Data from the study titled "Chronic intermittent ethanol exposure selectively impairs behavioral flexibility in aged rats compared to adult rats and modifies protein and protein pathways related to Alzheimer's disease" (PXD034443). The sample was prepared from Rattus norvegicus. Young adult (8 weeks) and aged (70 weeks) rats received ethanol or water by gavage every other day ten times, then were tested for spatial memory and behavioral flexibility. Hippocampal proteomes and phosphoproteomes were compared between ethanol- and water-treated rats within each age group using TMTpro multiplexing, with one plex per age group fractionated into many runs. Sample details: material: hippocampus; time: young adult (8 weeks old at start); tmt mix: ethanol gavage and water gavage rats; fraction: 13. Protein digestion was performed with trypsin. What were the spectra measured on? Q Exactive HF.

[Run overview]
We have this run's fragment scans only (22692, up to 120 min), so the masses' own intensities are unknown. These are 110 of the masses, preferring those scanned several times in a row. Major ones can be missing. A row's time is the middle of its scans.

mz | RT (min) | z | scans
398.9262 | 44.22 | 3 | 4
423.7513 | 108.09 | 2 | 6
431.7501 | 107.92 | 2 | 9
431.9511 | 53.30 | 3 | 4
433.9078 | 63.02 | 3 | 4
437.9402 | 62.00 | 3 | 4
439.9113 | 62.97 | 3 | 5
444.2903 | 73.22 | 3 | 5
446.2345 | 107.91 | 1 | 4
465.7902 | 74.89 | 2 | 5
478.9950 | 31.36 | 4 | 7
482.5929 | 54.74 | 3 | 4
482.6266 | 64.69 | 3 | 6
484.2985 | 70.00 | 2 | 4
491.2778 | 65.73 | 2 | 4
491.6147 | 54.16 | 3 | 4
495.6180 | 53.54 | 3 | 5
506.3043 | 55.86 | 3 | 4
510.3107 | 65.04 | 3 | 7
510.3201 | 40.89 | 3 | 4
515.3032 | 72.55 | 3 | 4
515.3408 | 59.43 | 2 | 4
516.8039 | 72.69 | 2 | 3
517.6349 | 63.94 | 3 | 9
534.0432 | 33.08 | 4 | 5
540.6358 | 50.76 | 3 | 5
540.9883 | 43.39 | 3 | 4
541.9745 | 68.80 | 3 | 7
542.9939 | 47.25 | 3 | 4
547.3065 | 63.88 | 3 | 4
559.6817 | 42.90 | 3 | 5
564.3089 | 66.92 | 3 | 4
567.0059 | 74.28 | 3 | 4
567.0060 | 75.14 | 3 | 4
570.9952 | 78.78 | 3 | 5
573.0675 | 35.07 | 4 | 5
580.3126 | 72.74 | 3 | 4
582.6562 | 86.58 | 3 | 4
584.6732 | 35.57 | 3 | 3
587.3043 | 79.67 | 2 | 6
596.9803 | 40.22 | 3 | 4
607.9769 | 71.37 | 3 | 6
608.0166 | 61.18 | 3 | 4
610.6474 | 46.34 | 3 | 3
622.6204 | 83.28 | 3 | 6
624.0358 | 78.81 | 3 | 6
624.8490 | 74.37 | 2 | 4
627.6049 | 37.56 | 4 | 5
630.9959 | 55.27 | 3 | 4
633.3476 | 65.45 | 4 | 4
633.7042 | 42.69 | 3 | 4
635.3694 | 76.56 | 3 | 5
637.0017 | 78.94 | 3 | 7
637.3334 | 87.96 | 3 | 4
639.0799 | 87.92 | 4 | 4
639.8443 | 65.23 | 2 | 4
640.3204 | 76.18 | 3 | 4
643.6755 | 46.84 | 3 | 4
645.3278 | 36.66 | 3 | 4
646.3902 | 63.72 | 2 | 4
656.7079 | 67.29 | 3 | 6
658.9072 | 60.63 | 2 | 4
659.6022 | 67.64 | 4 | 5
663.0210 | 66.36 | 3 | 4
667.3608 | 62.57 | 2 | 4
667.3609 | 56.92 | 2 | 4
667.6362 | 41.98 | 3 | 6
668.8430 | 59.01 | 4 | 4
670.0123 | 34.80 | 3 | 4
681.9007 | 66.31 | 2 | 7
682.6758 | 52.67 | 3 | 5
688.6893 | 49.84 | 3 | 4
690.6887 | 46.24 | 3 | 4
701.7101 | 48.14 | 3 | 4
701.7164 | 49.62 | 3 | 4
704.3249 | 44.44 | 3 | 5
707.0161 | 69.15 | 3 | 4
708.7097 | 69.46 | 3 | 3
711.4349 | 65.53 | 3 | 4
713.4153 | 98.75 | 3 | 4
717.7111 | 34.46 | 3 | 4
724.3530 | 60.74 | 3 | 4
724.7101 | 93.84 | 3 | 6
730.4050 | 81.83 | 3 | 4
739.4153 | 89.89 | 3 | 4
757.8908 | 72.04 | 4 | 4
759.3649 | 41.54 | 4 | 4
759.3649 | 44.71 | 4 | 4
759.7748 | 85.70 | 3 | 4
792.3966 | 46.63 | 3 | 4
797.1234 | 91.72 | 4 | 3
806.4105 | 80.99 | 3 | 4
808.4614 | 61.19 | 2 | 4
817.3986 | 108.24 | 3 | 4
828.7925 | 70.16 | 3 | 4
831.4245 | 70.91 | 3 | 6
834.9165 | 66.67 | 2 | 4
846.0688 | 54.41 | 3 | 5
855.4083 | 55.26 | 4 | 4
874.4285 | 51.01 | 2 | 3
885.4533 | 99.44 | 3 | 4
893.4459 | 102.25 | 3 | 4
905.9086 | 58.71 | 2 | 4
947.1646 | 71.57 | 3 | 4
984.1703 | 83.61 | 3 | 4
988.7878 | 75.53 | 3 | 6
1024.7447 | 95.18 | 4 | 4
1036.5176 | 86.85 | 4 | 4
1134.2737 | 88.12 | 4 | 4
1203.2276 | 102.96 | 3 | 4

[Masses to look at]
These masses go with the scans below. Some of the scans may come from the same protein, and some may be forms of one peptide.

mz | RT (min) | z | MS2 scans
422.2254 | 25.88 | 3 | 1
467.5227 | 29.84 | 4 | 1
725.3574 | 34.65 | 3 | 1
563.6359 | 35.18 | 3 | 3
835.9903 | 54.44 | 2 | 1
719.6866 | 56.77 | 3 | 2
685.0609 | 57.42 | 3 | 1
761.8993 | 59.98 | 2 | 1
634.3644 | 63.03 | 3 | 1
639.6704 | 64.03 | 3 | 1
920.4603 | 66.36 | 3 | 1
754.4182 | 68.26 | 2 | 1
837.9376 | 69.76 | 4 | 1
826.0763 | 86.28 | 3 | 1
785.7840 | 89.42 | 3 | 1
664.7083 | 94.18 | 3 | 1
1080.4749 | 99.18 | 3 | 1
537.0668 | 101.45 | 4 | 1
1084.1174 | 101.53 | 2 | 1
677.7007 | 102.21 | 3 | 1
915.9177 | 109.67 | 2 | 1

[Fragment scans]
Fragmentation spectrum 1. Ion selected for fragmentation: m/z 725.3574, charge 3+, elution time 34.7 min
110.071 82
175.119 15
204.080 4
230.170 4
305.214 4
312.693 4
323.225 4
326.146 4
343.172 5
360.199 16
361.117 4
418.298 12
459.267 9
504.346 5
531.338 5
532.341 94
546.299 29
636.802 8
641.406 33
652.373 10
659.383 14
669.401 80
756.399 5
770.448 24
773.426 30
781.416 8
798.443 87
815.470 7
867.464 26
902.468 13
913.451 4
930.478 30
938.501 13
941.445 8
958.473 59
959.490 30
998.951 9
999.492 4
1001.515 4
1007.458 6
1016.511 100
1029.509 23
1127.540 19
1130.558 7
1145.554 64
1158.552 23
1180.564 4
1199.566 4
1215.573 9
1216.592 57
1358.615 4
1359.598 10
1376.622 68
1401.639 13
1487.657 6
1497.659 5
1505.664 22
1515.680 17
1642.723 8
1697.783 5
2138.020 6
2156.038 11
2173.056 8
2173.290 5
Call: [TMTpro]-LNHEC[Carbamidomethyl]AEGGENLSVGQR [secure, 99%]
Protein: Multidrug resistance-associated protein 1 (Abcc1, Q8CG09)
Assignments: 110.071 [immonium H], 175.119 [y1], 305.214 [intact tag], 343.172 [y3-NH3], 360.199 [y3], 361.117 [internal-EC[Carbamidomethyl]A], 418.298 [b1], 459.267 [y4], 504.346 [a2], 532.341 [b2], 546.299 [y5], 636.802 [b9^2+], 641.406 [a3], 652.373 [b3-NH3], 659.383 [y6], 669.401 [b3], 756.399 [y7-NH3], 770.448 [a4], 773.426 [y7], 781.416 [b4-NH3], 798.443 [b4], 902.468 [y8], 930.478 [a5], 941.445 [b5-NH3], 958.473 [b5], 959.490 [y9], 999.492 [y10-NH3], 1001.515 [a6], 1016.511 [y10], 1029.509 [b6], 1127.540 [y11-H2O], 1130.558 [a7], 1145.554 [y11], 1158.552 [b7], 1199.566 [y12-NH3], 1215.573 [b8], 1216.592 [y12], 1358.615 [y13-H2O], 1359.598 [y13-NH3], 1376.622 [y13], 1401.639 [b10], 1487.657 [y14-H2O], 1497.659 [b11-H2O], 1505.664 [y14], 1515.680 [b11], 1642.723 [y15], 1697.783 [b13-H2O]

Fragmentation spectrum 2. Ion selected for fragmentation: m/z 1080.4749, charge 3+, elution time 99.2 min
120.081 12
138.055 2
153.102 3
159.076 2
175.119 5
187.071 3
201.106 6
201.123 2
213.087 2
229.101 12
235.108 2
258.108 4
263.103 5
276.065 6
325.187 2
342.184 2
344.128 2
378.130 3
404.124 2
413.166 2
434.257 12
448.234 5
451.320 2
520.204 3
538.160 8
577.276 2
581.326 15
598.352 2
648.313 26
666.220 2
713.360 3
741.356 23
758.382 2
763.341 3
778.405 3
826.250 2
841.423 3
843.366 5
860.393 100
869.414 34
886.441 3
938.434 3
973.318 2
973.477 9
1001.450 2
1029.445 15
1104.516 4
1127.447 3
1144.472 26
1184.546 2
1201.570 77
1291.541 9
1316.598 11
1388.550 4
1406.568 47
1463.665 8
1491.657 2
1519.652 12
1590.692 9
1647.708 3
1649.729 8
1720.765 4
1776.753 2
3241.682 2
Call: [TMTpro]-EFC[Carbamidomethyl]QC[Carbamidomethyl]DFDIAGEFDPMIPDAEC[Carbamidomethyl]LR [secure, 99%]
Protein: histidine--tRNA ligase (Hars2, F1M9C9)
Assignments: 120.081 [immonium F], 159.076 [internal-GE-CO], 175.119 [y1], 187.071 [internal-GE], 201.106 [internal-PM-CO], 213.087 [internal-DP], 229.101 [internal-PM], 235.108 [internal-DF-CO], 258.108 [internal-AGE], 263.103 [internal-DF], 276.065 [internal-C[Carbamidomethyl]D], 342.184 [internal-PMI], 344.128 [internal-DPM], 378.130 [internal-DFD], 404.124 [internal-QC[Carbamidomethyl]D], 413.166 [internal-PDAE], 434.257 [b1], 448.234 [y3], 538.160 [internal-C[Carbamidomethyl]DFD], 577.276 [y4], 581.326 [b2], 648.313 [y5], 713.360 [a3], 741.356 [b3], 763.341 [y6], 841.423 [a4], 843.366 [y7-NH3], 860.393 [y7], 869.414 [b4], 973.477 [y8], 1001.450 [a5], 1029.445 [b5], 1104.516 [y9], 1127.447 [b6-NH3], 1144.472 [b6], 1184.546 [y10-NH3], 1201.570 [y10], 1291.541 [b7], 1316.598 [y11], 1388.550 [b8-H2O], 1406.568 [b8], 1463.665 [y12], 1491.657 [a9], 1519.652 [b9], 1590.692 [b10], 1647.708 [b11], 1649.729 [y14], 1720.765 [y15], 1776.753 [b12]

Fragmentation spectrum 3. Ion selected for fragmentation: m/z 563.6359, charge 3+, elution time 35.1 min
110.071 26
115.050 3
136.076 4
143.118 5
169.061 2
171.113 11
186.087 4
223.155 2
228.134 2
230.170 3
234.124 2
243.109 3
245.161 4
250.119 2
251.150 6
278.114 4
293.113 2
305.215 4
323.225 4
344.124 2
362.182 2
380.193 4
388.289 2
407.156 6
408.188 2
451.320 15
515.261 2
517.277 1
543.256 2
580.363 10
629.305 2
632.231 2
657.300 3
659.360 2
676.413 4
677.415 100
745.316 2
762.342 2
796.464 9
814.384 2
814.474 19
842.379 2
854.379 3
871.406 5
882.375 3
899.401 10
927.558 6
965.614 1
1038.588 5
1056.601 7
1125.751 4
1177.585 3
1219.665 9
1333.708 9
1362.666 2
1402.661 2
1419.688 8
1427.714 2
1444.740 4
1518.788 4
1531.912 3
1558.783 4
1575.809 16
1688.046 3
Call: LGGQNYELHPEK[TMTpro] [secure, 99%]
Protein: Cathepsin D (Ctsd, P24268)
Assignments: 110.071 [immonium H], 115.050 [internal-GG], 136.076 [immonium Y], 143.118 [a2], 171.113 [b2], 186.087 [internal-GQ], 223.155 [internal-LH-CO], 228.134 [b3], 243.109 [internal-QN], 250.119 [internal-NY-CO], 251.150 [internal-LH], 278.114 [internal-NY], 293.113 [internal-YE], 305.215 [intact tag], 362.182 [internal-ELH-H2O], 380.193 [internal-ELH], 407.156 [internal-NYE], 451.320 [y1], 543.256 [internal-YELH], 580.363 [y2], 677.415 [y3], 745.316 [b7-NH3], 762.342 [b7], 796.464 [y4-H2O], 814.474 [y4], 927.558 [y5], 1038.588 [y6-H2O], 1056.601 [y6], 1219.665 [y7], 1333.708 [y8], 1444.740 [y9-NH3], 1518.788 [y10], 1558.783 [y11-NH3], 1575.809 [y11]

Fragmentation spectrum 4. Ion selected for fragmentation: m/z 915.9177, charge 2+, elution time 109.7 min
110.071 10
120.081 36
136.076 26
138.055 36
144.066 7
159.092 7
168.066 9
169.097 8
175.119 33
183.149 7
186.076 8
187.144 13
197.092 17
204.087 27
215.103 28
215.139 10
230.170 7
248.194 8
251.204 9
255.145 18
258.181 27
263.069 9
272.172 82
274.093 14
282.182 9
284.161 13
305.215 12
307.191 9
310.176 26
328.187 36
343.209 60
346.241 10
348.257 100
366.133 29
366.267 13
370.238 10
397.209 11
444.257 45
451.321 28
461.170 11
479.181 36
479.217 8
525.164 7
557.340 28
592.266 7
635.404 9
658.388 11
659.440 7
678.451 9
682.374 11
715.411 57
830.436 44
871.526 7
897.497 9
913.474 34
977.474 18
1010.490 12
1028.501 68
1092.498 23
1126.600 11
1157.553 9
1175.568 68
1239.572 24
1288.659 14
Call: no reliable match

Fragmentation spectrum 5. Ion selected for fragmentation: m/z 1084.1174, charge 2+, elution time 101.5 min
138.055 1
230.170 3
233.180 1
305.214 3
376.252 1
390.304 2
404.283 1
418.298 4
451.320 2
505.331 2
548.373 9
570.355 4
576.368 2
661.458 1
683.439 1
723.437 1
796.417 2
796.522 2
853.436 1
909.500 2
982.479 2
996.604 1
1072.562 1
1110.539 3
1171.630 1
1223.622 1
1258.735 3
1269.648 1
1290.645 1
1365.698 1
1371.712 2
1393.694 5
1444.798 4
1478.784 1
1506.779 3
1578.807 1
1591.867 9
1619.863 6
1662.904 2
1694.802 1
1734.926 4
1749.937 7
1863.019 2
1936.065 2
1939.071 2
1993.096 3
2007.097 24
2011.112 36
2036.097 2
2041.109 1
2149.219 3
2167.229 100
Call: [TMTpro]-LSAFGEYVAEILPK[TMTpro], carrying a sodium ion in place of a proton (+21.982 Da) at an undetermined site [probable, 90%]
Protein: NADH dehydrogenase [ubiquinone] iron-sulfur protein 3, mitochondrial (Ndufs3, D3ZG43)
Assignments: 305.214 [intact tag], 390.304 [a1], 418.298 [b1], 451.320 [y1], 505.331 [b2], 548.373 [y2], 576.368 [b3], 661.458 [y3], 723.437 [b4], 909.500 [b6], 996.604 [y6], 1072.562 [b7], 1171.630 [b8], 1258.735 [y8], 1365.698 [a10], 1393.694 [b10], 1444.798 [y10], 1478.784 [a11], 1506.779 [b11], 1591.867 [y11], 1619.863 [b12], 1662.904 [y12], 1749.937 [y13], 2167.229 [parent]

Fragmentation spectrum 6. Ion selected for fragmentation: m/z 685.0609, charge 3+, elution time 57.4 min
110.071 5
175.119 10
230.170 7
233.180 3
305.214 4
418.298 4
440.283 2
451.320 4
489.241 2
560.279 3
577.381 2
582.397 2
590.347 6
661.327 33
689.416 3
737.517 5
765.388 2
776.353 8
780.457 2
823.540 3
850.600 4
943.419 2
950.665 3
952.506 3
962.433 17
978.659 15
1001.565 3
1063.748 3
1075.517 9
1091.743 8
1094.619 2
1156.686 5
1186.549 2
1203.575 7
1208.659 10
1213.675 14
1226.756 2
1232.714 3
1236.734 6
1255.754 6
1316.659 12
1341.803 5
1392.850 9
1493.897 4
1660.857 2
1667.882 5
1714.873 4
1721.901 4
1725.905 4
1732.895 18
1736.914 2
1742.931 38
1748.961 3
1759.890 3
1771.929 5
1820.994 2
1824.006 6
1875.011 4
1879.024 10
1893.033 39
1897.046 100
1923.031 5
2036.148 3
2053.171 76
Call: [TMTpro]-K[TMTpro]LQIWDTAGQER [probable, 95%]
Protein: Ras-related protein Rab-14 (Rab14, P61107) (or a close relative)
Assignments: 175.119 [y1], 305.214 [intact tag], 489.241 [y4], 560.279 [y5], 661.327 [y6], 737.517 [b1], 776.353 [y7], 850.600 [b2], 950.665 [a3], 962.433 [y8], 978.659 [b3], 1063.748 [a4], 1075.517 [y9], 1091.743 [b4], 1186.549 [y10-NH3], 1203.575 [y10], 1316.659 [y11], 1392.850 [b6], 1493.897 [b7], 2053.171 [parent]

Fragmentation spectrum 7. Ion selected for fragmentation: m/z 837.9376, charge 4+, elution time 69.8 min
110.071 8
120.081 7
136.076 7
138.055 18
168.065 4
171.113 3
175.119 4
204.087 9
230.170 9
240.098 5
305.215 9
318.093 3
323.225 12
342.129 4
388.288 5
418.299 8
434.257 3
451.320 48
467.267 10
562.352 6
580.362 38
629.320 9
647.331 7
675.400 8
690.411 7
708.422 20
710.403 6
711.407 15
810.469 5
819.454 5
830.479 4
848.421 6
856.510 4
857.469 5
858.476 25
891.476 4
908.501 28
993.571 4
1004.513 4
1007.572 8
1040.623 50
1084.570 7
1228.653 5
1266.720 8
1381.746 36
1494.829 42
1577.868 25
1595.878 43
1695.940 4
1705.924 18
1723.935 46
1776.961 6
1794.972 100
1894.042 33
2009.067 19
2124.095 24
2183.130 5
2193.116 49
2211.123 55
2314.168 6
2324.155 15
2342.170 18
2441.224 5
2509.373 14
Call: [TMTpro]-ESSK[TMTpro]PEDLTQAVDDSMVAEQEK[TMTpro] [secure, 99%]
Protein: InaD-like protein (Patj, F1MAD2)
Assignments: 171.113 [internal-AV], 305.215 [intact tag], 318.093 [internal-DDS], 342.129 [internal-PED], 434.257 [b1], 451.320 [y1], 562.352 [y2-H2O], 580.362 [y2], 690.411 [y3-H2O], 708.422 [y3], 819.454 [y4-H2O], 891.476 [y5-NH3], 908.501 [y5], 1007.572 [y6], 1040.623 [b4], 1266.720 [b6], 1381.746 [b7], 1494.829 [b8], 1577.868 [b9-H2O], 1595.878 [b9], 1695.940 [a10], 1705.924 [b10-H2O], 1723.935 [b10], 1776.961 [b11-H2O], 1794.972 [b11], 1894.042 [b12], 2009.067 [b13], 2124.095 [b14], 2183.130 [a15], 2193.116 [b15-H2O], 2211.123 [b15], 2314.168 [a16], 2324.155 [b16-H2O], 2342.170 [b16], 2441.224 [b17]

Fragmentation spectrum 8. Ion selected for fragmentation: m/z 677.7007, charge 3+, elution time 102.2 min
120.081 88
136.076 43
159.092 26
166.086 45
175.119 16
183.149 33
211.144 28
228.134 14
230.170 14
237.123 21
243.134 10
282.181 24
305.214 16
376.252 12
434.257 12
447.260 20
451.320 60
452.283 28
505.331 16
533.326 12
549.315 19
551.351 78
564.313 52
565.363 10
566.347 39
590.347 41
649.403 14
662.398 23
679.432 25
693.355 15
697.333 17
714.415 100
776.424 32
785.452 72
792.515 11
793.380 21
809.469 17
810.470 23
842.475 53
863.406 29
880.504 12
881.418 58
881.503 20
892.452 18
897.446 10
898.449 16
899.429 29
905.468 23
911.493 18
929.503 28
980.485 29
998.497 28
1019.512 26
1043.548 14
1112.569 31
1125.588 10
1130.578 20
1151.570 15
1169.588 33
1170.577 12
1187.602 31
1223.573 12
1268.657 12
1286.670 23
Call: [TMTpro]-FVYAGSNSGVVQAPLAF [secure, 99%]
Protein: Semaphorin-4D (Sema4d, A0A8I6G5Q1)
Assignments: 120.081 [immonium F], 136.076 [immonium Y], 166.086 [y1], 183.149 [internal-PL-CO], 211.144 [internal-PL], 228.134 [internal-VQ], 237.123 [y2], 282.181 [internal-APL], 305.214 [intact tag], 447.260 [y4], 452.283 [b1], 551.351 [b2], 714.415 [b3], 785.452 [b4], 842.475 [b5], 911.493 [b6-H2O], 929.503 [b6], 1043.548 [b7], 1112.569 [b8-H2O], 1130.578 [b8], 1169.588 [b9-H2O], 1170.577 [b9-NH3], 1187.602 [b9], 1268.657 [b10-H2O], 1286.670 [b10]

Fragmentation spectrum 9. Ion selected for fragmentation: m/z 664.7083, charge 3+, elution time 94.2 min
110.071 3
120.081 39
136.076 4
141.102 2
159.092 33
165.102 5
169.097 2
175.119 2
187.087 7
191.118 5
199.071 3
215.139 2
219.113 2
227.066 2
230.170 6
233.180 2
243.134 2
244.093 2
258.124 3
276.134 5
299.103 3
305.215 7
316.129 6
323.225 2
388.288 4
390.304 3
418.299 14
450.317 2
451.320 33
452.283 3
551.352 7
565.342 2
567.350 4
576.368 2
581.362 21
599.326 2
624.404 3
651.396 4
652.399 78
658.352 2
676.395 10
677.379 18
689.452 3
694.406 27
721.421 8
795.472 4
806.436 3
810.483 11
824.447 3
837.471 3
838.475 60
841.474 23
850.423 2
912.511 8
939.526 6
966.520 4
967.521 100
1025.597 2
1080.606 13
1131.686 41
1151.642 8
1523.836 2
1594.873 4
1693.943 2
Call: [TMTpro]-LYAWELAFQDK[TMTpro] [secure, 99%]
Protein: Multidrug resistance-associated protein 1 (Abcc1, Q8CG09)
Assignments: 120.081 [immonium F], 136.076 [immonium Y], 159.092 [immonium W], 191.118 [internal-AF-CO], 215.139 [internal-EL-CO], 219.113 [internal-AF], 243.134 [internal-EL], 244.093 [internal-QD], 258.124 [internal-AW], 276.134 [internal-FQ], 305.215 [intact tag], 316.129 [internal-WE], 390.304 [a1], 418.299 [b1], 451.320 [y1], 581.362 [b2], 624.404 [a3], 652.399 [b3], 676.395 [y3-H2O], 677.379 [y3-NH3], 694.406 [y3], 810.483 [a4], 824.447 [y4-NH3], 838.475 [b4], 841.474 [y4], 912.511 [y5], 939.526 [a5], 967.521 [b5], 1025.597 [y6], 1080.606 [b6], 1151.642 [b7]

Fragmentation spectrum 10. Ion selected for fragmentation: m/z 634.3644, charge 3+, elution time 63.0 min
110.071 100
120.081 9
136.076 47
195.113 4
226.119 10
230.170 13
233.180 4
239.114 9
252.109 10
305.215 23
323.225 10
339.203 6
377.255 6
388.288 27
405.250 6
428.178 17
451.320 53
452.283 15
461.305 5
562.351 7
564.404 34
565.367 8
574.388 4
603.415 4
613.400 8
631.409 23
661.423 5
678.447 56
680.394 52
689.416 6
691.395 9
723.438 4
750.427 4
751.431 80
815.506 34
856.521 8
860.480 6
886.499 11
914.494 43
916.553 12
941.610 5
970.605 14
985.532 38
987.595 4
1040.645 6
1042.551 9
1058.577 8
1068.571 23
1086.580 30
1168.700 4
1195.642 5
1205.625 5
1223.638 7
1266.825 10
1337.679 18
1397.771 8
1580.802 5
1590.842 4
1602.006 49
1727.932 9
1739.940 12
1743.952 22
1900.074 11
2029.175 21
Call: [TMTpro]-FLDAYATHNIK[TMTpro] [secure, 99%]
Protein: Glucosylceramidase (Gba1, B2RYC9)
Assignments: 110.071 [immonium H], 120.081 [immonium F], 136.076 [immonium Y], 239.114 [internal-TH], 252.109 [internal-HN], 305.215 [intact tag], 451.320 [y1], 452.283 [b1], 564.404 [y2], 565.367 [b2], 661.423 [y3-NH3], 678.447 [y3], 680.394 [b3], 723.438 [a4], 751.431 [b4], 815.506 [y4], 886.499 [a5], 914.494 [b5], 916.553 [y5], 985.532 [b6], 987.595 [y6], 1058.577 [a7], 1068.571 [b7-H2O], 1086.580 [b7], 1195.642 [a8], 1205.625 [b8-H2O], 1223.638 [b8], 1337.679 [b9]

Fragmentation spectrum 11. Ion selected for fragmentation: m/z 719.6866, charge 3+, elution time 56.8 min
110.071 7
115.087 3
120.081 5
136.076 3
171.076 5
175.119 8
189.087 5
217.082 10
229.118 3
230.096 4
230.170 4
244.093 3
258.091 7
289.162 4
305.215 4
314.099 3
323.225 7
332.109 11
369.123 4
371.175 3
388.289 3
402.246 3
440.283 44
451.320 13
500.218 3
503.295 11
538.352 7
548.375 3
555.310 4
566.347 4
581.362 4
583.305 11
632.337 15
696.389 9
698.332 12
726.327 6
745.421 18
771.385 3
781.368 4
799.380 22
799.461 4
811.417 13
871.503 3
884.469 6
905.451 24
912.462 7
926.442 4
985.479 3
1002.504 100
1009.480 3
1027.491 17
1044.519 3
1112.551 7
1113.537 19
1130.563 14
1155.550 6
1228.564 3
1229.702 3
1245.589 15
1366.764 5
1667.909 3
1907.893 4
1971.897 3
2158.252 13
Call: [TMTpro]-TDDYLDQPC[Carbamidomethyl]LETINR [secure, 99%]
Protein: Rab GDP dissociation inhibitor alpha (Gdi1, P50398)
Assignments: 136.076 [immonium Y], 175.119 [y1], 229.118 [internal-LD], 230.096 [internal-PC[Carbamidomethyl]-CO], 244.093 [internal-DQ], 258.091 [internal-PC[Carbamidomethyl]], 289.162 [y2], 305.215 [intact tag], 371.175 [internal-PC[Carbamidomethyl]L], 402.246 [y3], 500.218 [internal-PC[Carbamidomethyl]LE], 503.295 [y4], 632.337 [y5], 745.421 [y6], 771.385 [a4], 781.368 [b4-H2O], 799.380 [b4], 884.469 [a5], 905.451 [y7], 912.462 [b5], 985.479 [y8-NH3], 1002.504 [y8], 1009.480 [b6-H2O], 1027.491 [b6], 1112.551 [y9-H2O], 1113.537 [y9-NH3], 1130.563 [y9], 1155.550 [b7], 1228.564 [y10-NH3], 1245.589 [y10]

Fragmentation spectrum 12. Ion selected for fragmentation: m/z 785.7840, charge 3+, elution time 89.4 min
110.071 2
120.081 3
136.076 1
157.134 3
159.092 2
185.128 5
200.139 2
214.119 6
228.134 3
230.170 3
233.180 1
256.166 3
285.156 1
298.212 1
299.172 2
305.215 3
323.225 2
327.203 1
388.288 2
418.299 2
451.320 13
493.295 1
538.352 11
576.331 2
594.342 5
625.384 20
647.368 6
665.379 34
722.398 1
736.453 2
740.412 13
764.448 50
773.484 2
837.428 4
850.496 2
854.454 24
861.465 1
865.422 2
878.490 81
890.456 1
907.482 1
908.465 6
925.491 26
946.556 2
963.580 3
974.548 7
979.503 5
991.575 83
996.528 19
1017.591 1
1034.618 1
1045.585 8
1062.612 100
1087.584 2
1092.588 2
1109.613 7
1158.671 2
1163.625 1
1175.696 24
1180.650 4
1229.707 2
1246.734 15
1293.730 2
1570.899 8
Call: [TMTpro]-STTAVNLALALAANDSSK[TMTpro] [secure, 99%]
Protein: NUBP iron-sulfur cluster assembly factor like (Nubpl, A0A8I6ARC8)
Assignments: 157.134 [internal-LA-CO], 185.128 [internal-LA], 200.139 [internal-NL-CO], 214.119 [internal-VN], 228.134 [internal-NL], 256.166 [internal-ALA], 285.156 [internal-AVN], 298.212 [internal-LAL], 299.172 [internal-NLA], 305.215 [intact tag], 327.203 [internal-VNL], 451.320 [y1], 493.295 [b2], 538.352 [y2], 576.331 [b3-H2O], 594.342 [b3], 625.384 [y3], 647.368 [y10^2+], 665.379 [b4], 722.398 [y4-H2O], 736.453 [a5], 740.412 [y4], 764.448 [b5], 837.428 [y5-NH3], 850.496 [a6], 854.454 [y5], 861.465 [b6-NH3], 878.490 [b6], 907.482 [y6-H2O], 908.465 [y6-NH3], 925.491 [y6], 963.580 [a7], 974.548 [b7-NH3], 979.503 [y7-NH3], 991.575 [b7], 996.528 [y7], 1034.618 [a8], 1045.585 [b8-NH3], 1062.612 [b8], 1092.588 [y8-NH3], 1109.613 [y8], 1158.671 [b9-NH3], 1163.625 [y9-NH3], 1175.696 [b9], 1180.650 [y9], 1229.707 [b10-NH3], 1246.734 [b10], 1293.730 [y10]

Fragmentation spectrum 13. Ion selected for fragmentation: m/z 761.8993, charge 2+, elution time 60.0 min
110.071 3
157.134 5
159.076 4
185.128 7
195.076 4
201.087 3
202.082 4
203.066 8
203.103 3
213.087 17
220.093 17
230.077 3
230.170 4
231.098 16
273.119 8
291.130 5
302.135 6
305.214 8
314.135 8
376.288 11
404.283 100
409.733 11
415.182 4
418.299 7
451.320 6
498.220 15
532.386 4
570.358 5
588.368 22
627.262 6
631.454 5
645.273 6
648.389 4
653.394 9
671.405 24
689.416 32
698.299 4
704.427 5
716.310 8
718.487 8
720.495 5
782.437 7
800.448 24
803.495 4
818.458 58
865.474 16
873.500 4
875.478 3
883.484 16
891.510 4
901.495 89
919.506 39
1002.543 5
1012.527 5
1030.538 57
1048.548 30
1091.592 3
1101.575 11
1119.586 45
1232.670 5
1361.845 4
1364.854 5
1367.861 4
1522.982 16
Call: [TMTpro]-VPSTETEALASN [secure, 99%]
Protein: Rab GDP dissociation inhibitor alpha (Gdi1, P50398)
Assignments: 157.134 [internal-AL-CO], 159.076 [internal-AS], 185.128 [internal-AL], 201.087 [internal-EA], 202.082 [y2-H2O], 203.066 [y2-NH3], 203.103 [internal-TE-CO], 213.087 [internal-TE-H2O], 220.093 [y2], 231.098 [internal-TE], 273.119 [y3-H2O], 291.130 [y3], 302.135 [internal-TEA], 305.214 [intact tag], 376.288 [a1], 404.283 [b1], 415.182 [internal-PSTE], 570.358 [b3-H2O], 588.368 [b3], 645.273 [internal-PSTETE], 671.405 [b4-H2O], 689.416 [b4], 800.448 [b5-H2O], 818.458 [b5], 891.510 [a6], 901.495 [b6-H2O], 919.506 [b6], 1030.538 [b7-H2O], 1048.548 [b7], 1091.592 [a8], 1101.575 [b8-H2O], 1119.586 [b8], 1232.670 [b9]

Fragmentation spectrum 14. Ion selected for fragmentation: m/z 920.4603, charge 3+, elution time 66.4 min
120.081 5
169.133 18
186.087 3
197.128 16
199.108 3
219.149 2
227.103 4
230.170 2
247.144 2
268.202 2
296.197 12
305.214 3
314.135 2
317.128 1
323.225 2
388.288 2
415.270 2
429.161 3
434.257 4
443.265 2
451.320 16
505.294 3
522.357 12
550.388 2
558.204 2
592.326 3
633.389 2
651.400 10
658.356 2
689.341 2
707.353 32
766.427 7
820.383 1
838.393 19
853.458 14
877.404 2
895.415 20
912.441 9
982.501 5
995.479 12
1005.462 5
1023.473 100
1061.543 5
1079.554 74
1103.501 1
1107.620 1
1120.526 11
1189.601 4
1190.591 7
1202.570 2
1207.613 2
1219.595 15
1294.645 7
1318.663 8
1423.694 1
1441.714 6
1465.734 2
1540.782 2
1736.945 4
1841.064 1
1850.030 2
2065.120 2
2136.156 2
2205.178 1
Call: [TMTpro]-EASDMGQPVVFSQPESDEAK[TMTpro] [secure, 99%]
Protein: NUBP iron-sulfur cluster assembly factor like (Nubpl, A0A8I6ARC8)
Assignments: 120.081 [immonium F], 169.133 [internal-PV-CO], 186.087 [internal-GQ], 197.128 [internal-PV], 199.108 [internal-PE-CO], 219.149 [internal-VF-CO], 227.103 [internal-PE], 247.144 [internal-VF], 296.197 [internal-PVV], 305.214 [intact tag], 314.135 [internal-PES], 317.128 [internal-MGQ], 429.161 [internal-PESD], 434.257 [b1], 443.265 [internal-PVVF], 451.320 [y1], 505.294 [b2], 522.357 [y2], 558.204 [internal-PESDE], 592.326 [b3], 633.389 [y3-H2O], 651.400 [y3], 658.356 [internal-PVVFSQ], 689.341 [b4-H2O], 707.353 [b4], 766.427 [y4], 820.383 [b5-H2O], 838.393 [b5], 853.458 [y5], 877.404 [b6-H2O], 895.415 [b6], 982.501 [y6], 995.479 [a7], 1005.462 [b7-H2O], 1023.473 [b7], 1061.543 [y7-H2O], 1079.554 [y7], 1103.501 [b8-NH3], 1120.526 [b8], 1189.601 [y8-H2O], 1190.591 [y8-NH3], 1202.570 [b9-NH3], 1207.613 [y8], 1219.595 [b9], 1294.645 [y9], 1318.663 [b10], 1423.694 [y10-H2O], 1441.714 [y10], 1465.734 [b11], 1540.782 [y11]

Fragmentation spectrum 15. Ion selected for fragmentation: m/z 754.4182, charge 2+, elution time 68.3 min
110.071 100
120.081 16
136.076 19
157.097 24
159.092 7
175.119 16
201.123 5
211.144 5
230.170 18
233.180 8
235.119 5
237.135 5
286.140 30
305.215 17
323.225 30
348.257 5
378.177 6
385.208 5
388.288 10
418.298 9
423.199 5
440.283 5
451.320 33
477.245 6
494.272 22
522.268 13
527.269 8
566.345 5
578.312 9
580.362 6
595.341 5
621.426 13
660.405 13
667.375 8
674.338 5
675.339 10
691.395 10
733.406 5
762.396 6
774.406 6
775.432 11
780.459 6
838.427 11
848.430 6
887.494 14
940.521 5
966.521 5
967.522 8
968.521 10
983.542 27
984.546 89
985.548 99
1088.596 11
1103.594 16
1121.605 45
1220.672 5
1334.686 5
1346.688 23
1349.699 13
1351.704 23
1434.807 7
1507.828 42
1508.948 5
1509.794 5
Call: [TMTpro]-DVVDDVSVSLR [probable, 90%]
Protein: Rho-related BTB domain containing 2 (Rhobtb2, A0ABK0KXC8)
Assignments: 175.119 [y1], 305.215 [intact tag], 660.405 [y6], 733.406 [b4], 775.432 [y7], 848.430 [b5], 1088.596 [y10], 1507.828 [parent]

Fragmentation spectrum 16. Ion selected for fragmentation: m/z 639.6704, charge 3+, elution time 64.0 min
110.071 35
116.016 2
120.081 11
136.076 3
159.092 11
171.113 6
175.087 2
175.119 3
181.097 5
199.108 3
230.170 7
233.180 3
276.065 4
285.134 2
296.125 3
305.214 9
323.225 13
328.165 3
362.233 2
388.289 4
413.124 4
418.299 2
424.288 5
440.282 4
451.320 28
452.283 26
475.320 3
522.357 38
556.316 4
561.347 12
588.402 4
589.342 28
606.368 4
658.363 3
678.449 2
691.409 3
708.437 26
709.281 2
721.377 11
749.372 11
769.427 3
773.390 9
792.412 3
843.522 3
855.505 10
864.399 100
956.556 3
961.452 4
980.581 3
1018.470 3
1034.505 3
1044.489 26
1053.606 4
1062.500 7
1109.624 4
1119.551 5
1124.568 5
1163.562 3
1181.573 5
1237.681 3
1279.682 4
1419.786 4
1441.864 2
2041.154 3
Call: [TMTpro]-FHC[Carbamidomethyl]DPTFWAK[TMTpro] [secure, 99%]
Protein: Tripartite motif-containing 33 (Trim33, A0ABK0M0K4)
Assignments: 110.071 [immonium H], 120.081 [immonium F], 159.092 [immonium W], 171.113 [internal-PT-CO], 181.097 [internal-PT-H2O], 199.108 [internal-PT], 276.065 [internal-C[Carbamidomethyl]D], 305.214 [intact tag], 413.124 [internal-HC[Carbamidomethyl]D], 424.288 [a1], 451.320 [y1], 452.283 [b1], 522.357 [y2], 561.347 [a2], 589.342 [b2], 691.409 [y3-NH3], 708.437 [y3], 721.377 [a3], 749.372 [b3], 855.505 [y4], 864.399 [b4], 956.556 [y5], 961.452 [b5], 1034.505 [a6], 1044.489 [b6-H2O], 1053.606 [y6], 1062.500 [b6]

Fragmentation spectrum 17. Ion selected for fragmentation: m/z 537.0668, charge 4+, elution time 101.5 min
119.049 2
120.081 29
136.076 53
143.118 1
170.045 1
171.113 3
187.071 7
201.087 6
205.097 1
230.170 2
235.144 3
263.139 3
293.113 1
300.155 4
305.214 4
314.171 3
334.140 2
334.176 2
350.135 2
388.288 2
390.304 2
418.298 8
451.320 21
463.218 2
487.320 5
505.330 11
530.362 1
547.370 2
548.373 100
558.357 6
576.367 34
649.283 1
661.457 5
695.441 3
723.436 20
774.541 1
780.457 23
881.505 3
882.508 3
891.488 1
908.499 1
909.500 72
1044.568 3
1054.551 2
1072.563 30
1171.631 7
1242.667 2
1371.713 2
Compared with scan 5, this peptide measures about 21.98 Da lighter. Recurring here: that scan's b3, b4, b6, b7, b8, y1, y2 and y3. Moved by the same mass: that scan's b10 to 1371.713.
Call: [TMTpro]-LSAFGEYVAEILPK[TMTpro] [secure, 99%]
Protein: NADH dehydrogenase [ubiquinone] iron-sulfur protein 3, mitochondrial (Ndufs3, D3ZG43)
Assignments: 120.081 [immonium F], 136.076 [immonium Y], 143.118 [internal-VA-CO], 171.113 [internal-VA], 187.071 [internal-GE], 201.087 [internal-AE], 205.097 [internal-FG], 235.144 [internal-YV-CO], 263.139 [internal-YV], 293.113 [internal-EY], 300.155 [internal-VAE], 305.214 [intact tag], 314.171 [internal-AEI], 334.140 [internal-FGE], 334.176 [internal-YVA], 350.135 [internal-GEY], 390.304 [a1], 418.298 [b1], 451.320 [y1], 463.218 [internal-EYVA], 487.320 [b2-H2O], 505.330 [b2], 530.362 [y2-H2O], 548.373 [y2], 558.357 [b3-H2O], 576.367 [b3], 661.457 [y3], 695.441 [a4], 723.436 [b4], 774.541 [y4], 780.457 [b5], 881.505 [a6], 882.508 [a6 iso1], 891.488 [b6-H2O], 909.500 [b6], 1044.568 [a7], 1054.551 [b7-H2O], 1072.563 [b7], 1171.631 [b8], 1242.667 [b9], 1371.713 [b10]

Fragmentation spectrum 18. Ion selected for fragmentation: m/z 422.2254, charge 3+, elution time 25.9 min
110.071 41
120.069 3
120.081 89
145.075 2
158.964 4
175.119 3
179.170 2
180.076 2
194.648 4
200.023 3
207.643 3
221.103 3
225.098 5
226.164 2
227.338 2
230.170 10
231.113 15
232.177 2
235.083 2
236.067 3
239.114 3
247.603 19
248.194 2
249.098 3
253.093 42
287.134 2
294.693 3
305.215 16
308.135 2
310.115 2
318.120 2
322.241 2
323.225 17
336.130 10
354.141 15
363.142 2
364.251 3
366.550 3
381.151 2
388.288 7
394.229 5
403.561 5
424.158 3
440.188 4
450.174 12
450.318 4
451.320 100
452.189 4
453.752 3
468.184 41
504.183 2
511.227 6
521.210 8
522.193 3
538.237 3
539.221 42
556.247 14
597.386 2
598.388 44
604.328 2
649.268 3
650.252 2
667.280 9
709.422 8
Call: DHTNAQFK[TMTpro] [secure, 99%]
Protein: NADH dehydrogenase [ubiquinone] iron-sulfur protein 3, mitochondrial (Ndufs3, D3ZG43)
Assignments: 110.071 [immonium H], 120.081 [immonium F], 221.103 [internal-HT-H2O], 225.098 [a2], 226.164 [y1^2+], 235.083 [b2-H2O], 239.114 [internal-HT], 253.093 [b2], 287.134 [internal-TNA], 305.215 [intact tag], 336.130 [b3-H2O], 354.141 [b3], 440.188 [a4], 450.174 [b4-H2O], 451.320 [y1], 468.184 [b4], 511.227 [a5], 521.210 [b5-H2O], 522.193 [b5-NH3], 539.221 [b5], 598.388 [y2], 649.268 [b6-H2O], 650.252 [b6-NH3], 667.280 [b6], 709.422 [y3-NH3]

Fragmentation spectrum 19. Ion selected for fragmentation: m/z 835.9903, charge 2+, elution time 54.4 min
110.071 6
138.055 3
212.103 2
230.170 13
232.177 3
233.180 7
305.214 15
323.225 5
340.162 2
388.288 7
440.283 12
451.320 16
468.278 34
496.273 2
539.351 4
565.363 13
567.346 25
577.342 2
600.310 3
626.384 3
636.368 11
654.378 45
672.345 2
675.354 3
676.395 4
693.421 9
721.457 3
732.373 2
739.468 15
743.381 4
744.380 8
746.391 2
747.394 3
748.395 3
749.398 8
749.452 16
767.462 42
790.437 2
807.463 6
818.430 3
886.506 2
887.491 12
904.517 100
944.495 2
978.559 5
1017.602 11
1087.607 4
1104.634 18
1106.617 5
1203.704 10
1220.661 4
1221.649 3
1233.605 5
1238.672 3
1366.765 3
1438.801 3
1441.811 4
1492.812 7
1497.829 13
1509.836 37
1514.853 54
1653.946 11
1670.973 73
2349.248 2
Call: [TMTpro]-YVSLPNQNK[TMTpro] [secure, 99%]
Protein: (Lyso)-N-acylphosphatidylethanolamine lipase (Abhd4, A0A8I6ADA8)
Assignments: 212.103 [internal-PN], 305.214 [intact tag], 340.162 [internal-PNQ], 440.283 [a1], 451.320 [y1], 468.278 [b1], 539.351 [a2], 565.363 [y2], 567.346 [b2], 626.384 [a3], 636.368 [b3-H2O], 654.378 [b3], 676.395 [y3-NH3], 693.421 [y3], 739.468 [a4], 749.452 [b4-H2O], 767.462 [b4], 790.437 [y4-NH3], 807.463 [y4], 887.491 [y5-NH3], 904.517 [y5], 978.559 [b6], 1017.602 [y6], 1087.607 [y7-NH3], 1104.634 [y7], 1106.617 [b7], 1203.704 [y8], 1220.661 [b8], 1670.973 [parent]

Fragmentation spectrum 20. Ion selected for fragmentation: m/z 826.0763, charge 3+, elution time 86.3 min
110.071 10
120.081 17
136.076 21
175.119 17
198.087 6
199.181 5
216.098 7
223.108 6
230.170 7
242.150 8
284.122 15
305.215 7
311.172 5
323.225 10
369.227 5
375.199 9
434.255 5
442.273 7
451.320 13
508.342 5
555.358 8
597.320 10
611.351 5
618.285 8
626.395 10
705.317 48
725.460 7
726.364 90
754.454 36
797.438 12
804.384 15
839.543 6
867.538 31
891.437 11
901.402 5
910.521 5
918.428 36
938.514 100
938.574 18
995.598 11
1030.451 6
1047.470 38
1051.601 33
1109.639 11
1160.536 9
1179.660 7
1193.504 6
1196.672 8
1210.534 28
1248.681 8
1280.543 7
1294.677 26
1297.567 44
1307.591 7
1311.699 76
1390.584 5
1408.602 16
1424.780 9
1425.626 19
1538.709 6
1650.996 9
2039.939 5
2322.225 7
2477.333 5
Call: [TMTpro]-EYEVLLQSYENVSNEAER [secure, 99%]
Protein: Golgin B1 (Golgb1, G3V6A8)
Assignments: 136.076 [immonium Y], 175.119 [y1], 198.087 [internal-QS-H2O], 216.098 [internal-QS], 242.150 [internal-LQ], 305.215 [intact tag], 375.199 [y3], 434.255 [b1], 597.320 [b2], 618.285 [y5], 705.317 [y6], 726.364 [b3], 804.384 [y7], 901.402 [y8-NH3], 910.521 [a5], 918.428 [y8], 938.514 [b5], 1030.451 [y9-NH3], 1047.470 [y9], 1051.601 [b6], 1179.660 [b7], 1193.504 [y10-NH3], 1210.534 [y10], 1248.681 [b8-H2O], 1280.543 [y11-NH3], 1297.567 [y11], 1408.602 [y12-NH3], 1425.626 [y12], 1538.709 [y13]

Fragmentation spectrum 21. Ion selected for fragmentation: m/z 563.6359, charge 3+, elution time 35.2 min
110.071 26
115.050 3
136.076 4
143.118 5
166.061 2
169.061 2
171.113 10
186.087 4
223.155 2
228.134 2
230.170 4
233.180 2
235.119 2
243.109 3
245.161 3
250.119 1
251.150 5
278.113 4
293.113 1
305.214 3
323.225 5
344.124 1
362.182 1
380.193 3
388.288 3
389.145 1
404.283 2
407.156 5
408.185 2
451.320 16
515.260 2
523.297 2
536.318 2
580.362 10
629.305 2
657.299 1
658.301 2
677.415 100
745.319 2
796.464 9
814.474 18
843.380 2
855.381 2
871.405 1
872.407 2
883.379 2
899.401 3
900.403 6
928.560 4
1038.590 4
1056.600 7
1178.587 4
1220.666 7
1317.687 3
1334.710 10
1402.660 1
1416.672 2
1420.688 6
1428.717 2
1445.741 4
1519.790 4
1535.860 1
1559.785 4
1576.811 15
Same precursor as scan 3 and at about the same time. Shared peaks include scan 3's b2, b3, y1, y2, y3, y4 and y6.
Call: LGGQNYELHPEK[TMTpro] [secure, 99%]
Protein: Cathepsin D (Ctsd, P24268)
Assignments: 110.071 [immonium H], 115.050 [internal-GG], 136.076 [immonium Y], 143.118 [a2], 171.113 [b2], 186.087 [internal-GQ], 223.155 [internal-LH-CO], 228.134 [b3], 235.119 [internal-HP], 243.109 [internal-QN], 250.119 [internal-NY-CO], 251.150 [internal-LH], 278.113 [internal-NY], 293.113 [internal-YE], 305.214 [intact tag], 362.182 [internal-ELH-H2O], 380.193 [internal-ELH], 389.145 [internal-NYE-H2O], 407.156 [internal-NYE], 451.320 [y1], 580.362 [y2], 677.415 [y3], 745.319 [b7-NH3], 796.464 [y4-H2O], 814.474 [y4], 1038.590 [y6-H2O], 1056.600 [y6]

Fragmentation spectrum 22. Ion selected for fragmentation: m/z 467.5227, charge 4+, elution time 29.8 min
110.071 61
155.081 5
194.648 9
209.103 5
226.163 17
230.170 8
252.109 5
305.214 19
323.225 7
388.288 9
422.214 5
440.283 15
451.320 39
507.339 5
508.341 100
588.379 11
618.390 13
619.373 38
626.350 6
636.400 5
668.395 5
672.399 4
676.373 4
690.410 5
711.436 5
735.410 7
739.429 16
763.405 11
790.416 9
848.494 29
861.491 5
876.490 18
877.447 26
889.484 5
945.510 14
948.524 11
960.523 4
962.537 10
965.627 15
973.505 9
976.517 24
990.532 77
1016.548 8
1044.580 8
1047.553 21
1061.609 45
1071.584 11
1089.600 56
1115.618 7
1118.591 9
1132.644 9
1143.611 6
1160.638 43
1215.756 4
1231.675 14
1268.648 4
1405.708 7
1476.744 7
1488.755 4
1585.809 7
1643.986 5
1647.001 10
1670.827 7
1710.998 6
Call: [TMTpro]-ISYAHNVAAQGK[TMTpro] [secure, 99%]
Protein: Rab GDP dissociation inhibitor alpha (Gdi1, P50398)
Assignments: 110.071 [immonium H], 209.103 [internal-AH], 226.163 [y1^2+], 252.109 [internal-HN], 305.214 [intact tag], 422.214 [internal-AHNV], 451.320 [y1], 508.341 [y2], 618.390 [y3-H2O], 619.373 [y3-NH3], 636.400 [y3], 668.395 [b3], 690.410 [y4-NH3], 711.436 [a4], 739.429 [b4], 848.494 [a5], 876.490 [b5], 962.537 [a6], 973.505 [b6-NH3], 990.532 [b6], 1061.609 [a7], 1071.584 [b7-H2O], 1089.600 [b7], 1132.644 [a8], 1143.611 [b8-NH3], 1160.638 [b8], 1231.675 [b9]

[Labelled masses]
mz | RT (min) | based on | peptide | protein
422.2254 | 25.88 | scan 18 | DHTNAQFK[TMTpro] | Ndufs3
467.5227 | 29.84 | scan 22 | [TMTpro]-ISYAHNVAAQGK[TMTpro] | Gdi1
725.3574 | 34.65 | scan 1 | [TMTpro]-LNHEC[Carbamidomethyl]AEGGENLSVGQR | Abcc1
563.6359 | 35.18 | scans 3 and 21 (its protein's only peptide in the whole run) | LGGQNYELHPEK[TMTpro] | Ctsd (rests on one peptide)
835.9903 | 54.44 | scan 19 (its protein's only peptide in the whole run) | [TMTpro]-YVSLPNQNK[TMTpro] | Abhd4 (rests on one peptide)
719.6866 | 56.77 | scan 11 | [TMTpro]-TDDYLDQPC[Carbamidomethyl]LETINR | Gdi1
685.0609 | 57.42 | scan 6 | [TMTpro]-K[TMTpro]LQIWDTAGQER | Rab14 (or a close relative)
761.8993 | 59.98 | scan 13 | [TMTpro]-VPSTETEALASN | Gdi1
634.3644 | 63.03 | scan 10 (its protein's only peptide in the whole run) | [TMTpro]-FLDAYATHNIK[TMTpro] | Gba1 (rests on one peptide)
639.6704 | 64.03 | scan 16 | [TMTpro]-FHC[Carbamidomethyl]DPTFWAK[TMTpro] | Trim33
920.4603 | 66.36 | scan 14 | [TMTpro]-EASDMGQPVVFSQPESDEAK[TMTpro] | Nubpl
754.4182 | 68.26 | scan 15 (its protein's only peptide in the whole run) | [TMTpro]-DVVDDVSVSLR | Rhobtb2 (rests on one peptide)
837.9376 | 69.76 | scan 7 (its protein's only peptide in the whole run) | [TMTpro]-ESSK[TMTpro]PEDLTQAVDDSMVAEQEK[TMTpro] | Patj (rests on one peptide)
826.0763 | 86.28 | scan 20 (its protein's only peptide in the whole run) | [TMTpro]-EYEVLLQSYENVSNEAER | Golgb1 (rests on one peptide)
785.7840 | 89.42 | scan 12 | [TMTpro]-STTAVNLALALAANDSSK[TMTpro] | Nubpl
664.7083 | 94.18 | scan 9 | [TMTpro]-LYAWELAFQDK[TMTpro] | Abcc1
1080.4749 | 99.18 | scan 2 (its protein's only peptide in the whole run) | [TMTpro]-EFC[Carbamidomethyl]QC[Carbamidomethyl]DFDIAGEFDPMIPDAEC[Carbamidomethyl]LR | Hars2 (rests on one peptide)
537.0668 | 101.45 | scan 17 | [TMTpro]-LSAFGEYVAEILPK[TMTpro] | Ndufs3
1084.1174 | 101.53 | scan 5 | [TMTpro]-LSAFGEYVAEILPK[TMTpro], carrying a sodium ion in place of a proton (+21.982 Da) at an undetermined site | Ndufs3
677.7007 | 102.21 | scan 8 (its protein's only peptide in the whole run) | [TMTpro]-FVYAGSNSGVVQAPLAF | Sema4d (rests on one peptide)
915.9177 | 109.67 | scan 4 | no label | -

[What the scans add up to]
- Scans 1 and 9: 2 peptides of Multidrug resistance-associated protein 1 (Abcc1, Q8CG09). These scans cover residues 518-528 and 1420-1436 of its 1532 residues.
- Scans 5, 17 and 18: 2 peptides of NADH dehydrogenase [ubiquinone] iron-sulfur protein 3, mitochondrial (Ndufs3, D3ZG43). These scans cover residues 139-152 and 183-190 of its 345 residues.
- Scans 11, 13 and 22: 3 peptides of Rab GDP dissociation inhibitor alpha (Gdi1, P50398). These scans cover residues 119-130, 194-208 and 337-348 of its 447 residues.
- Scans 12 and 14: 2 peptides of NUBP iron-sulfur cluster assembly factor like (Nubpl, A0A8I6ARC8). These scans cover residues 82-99 and 282-301 of its 319 residues.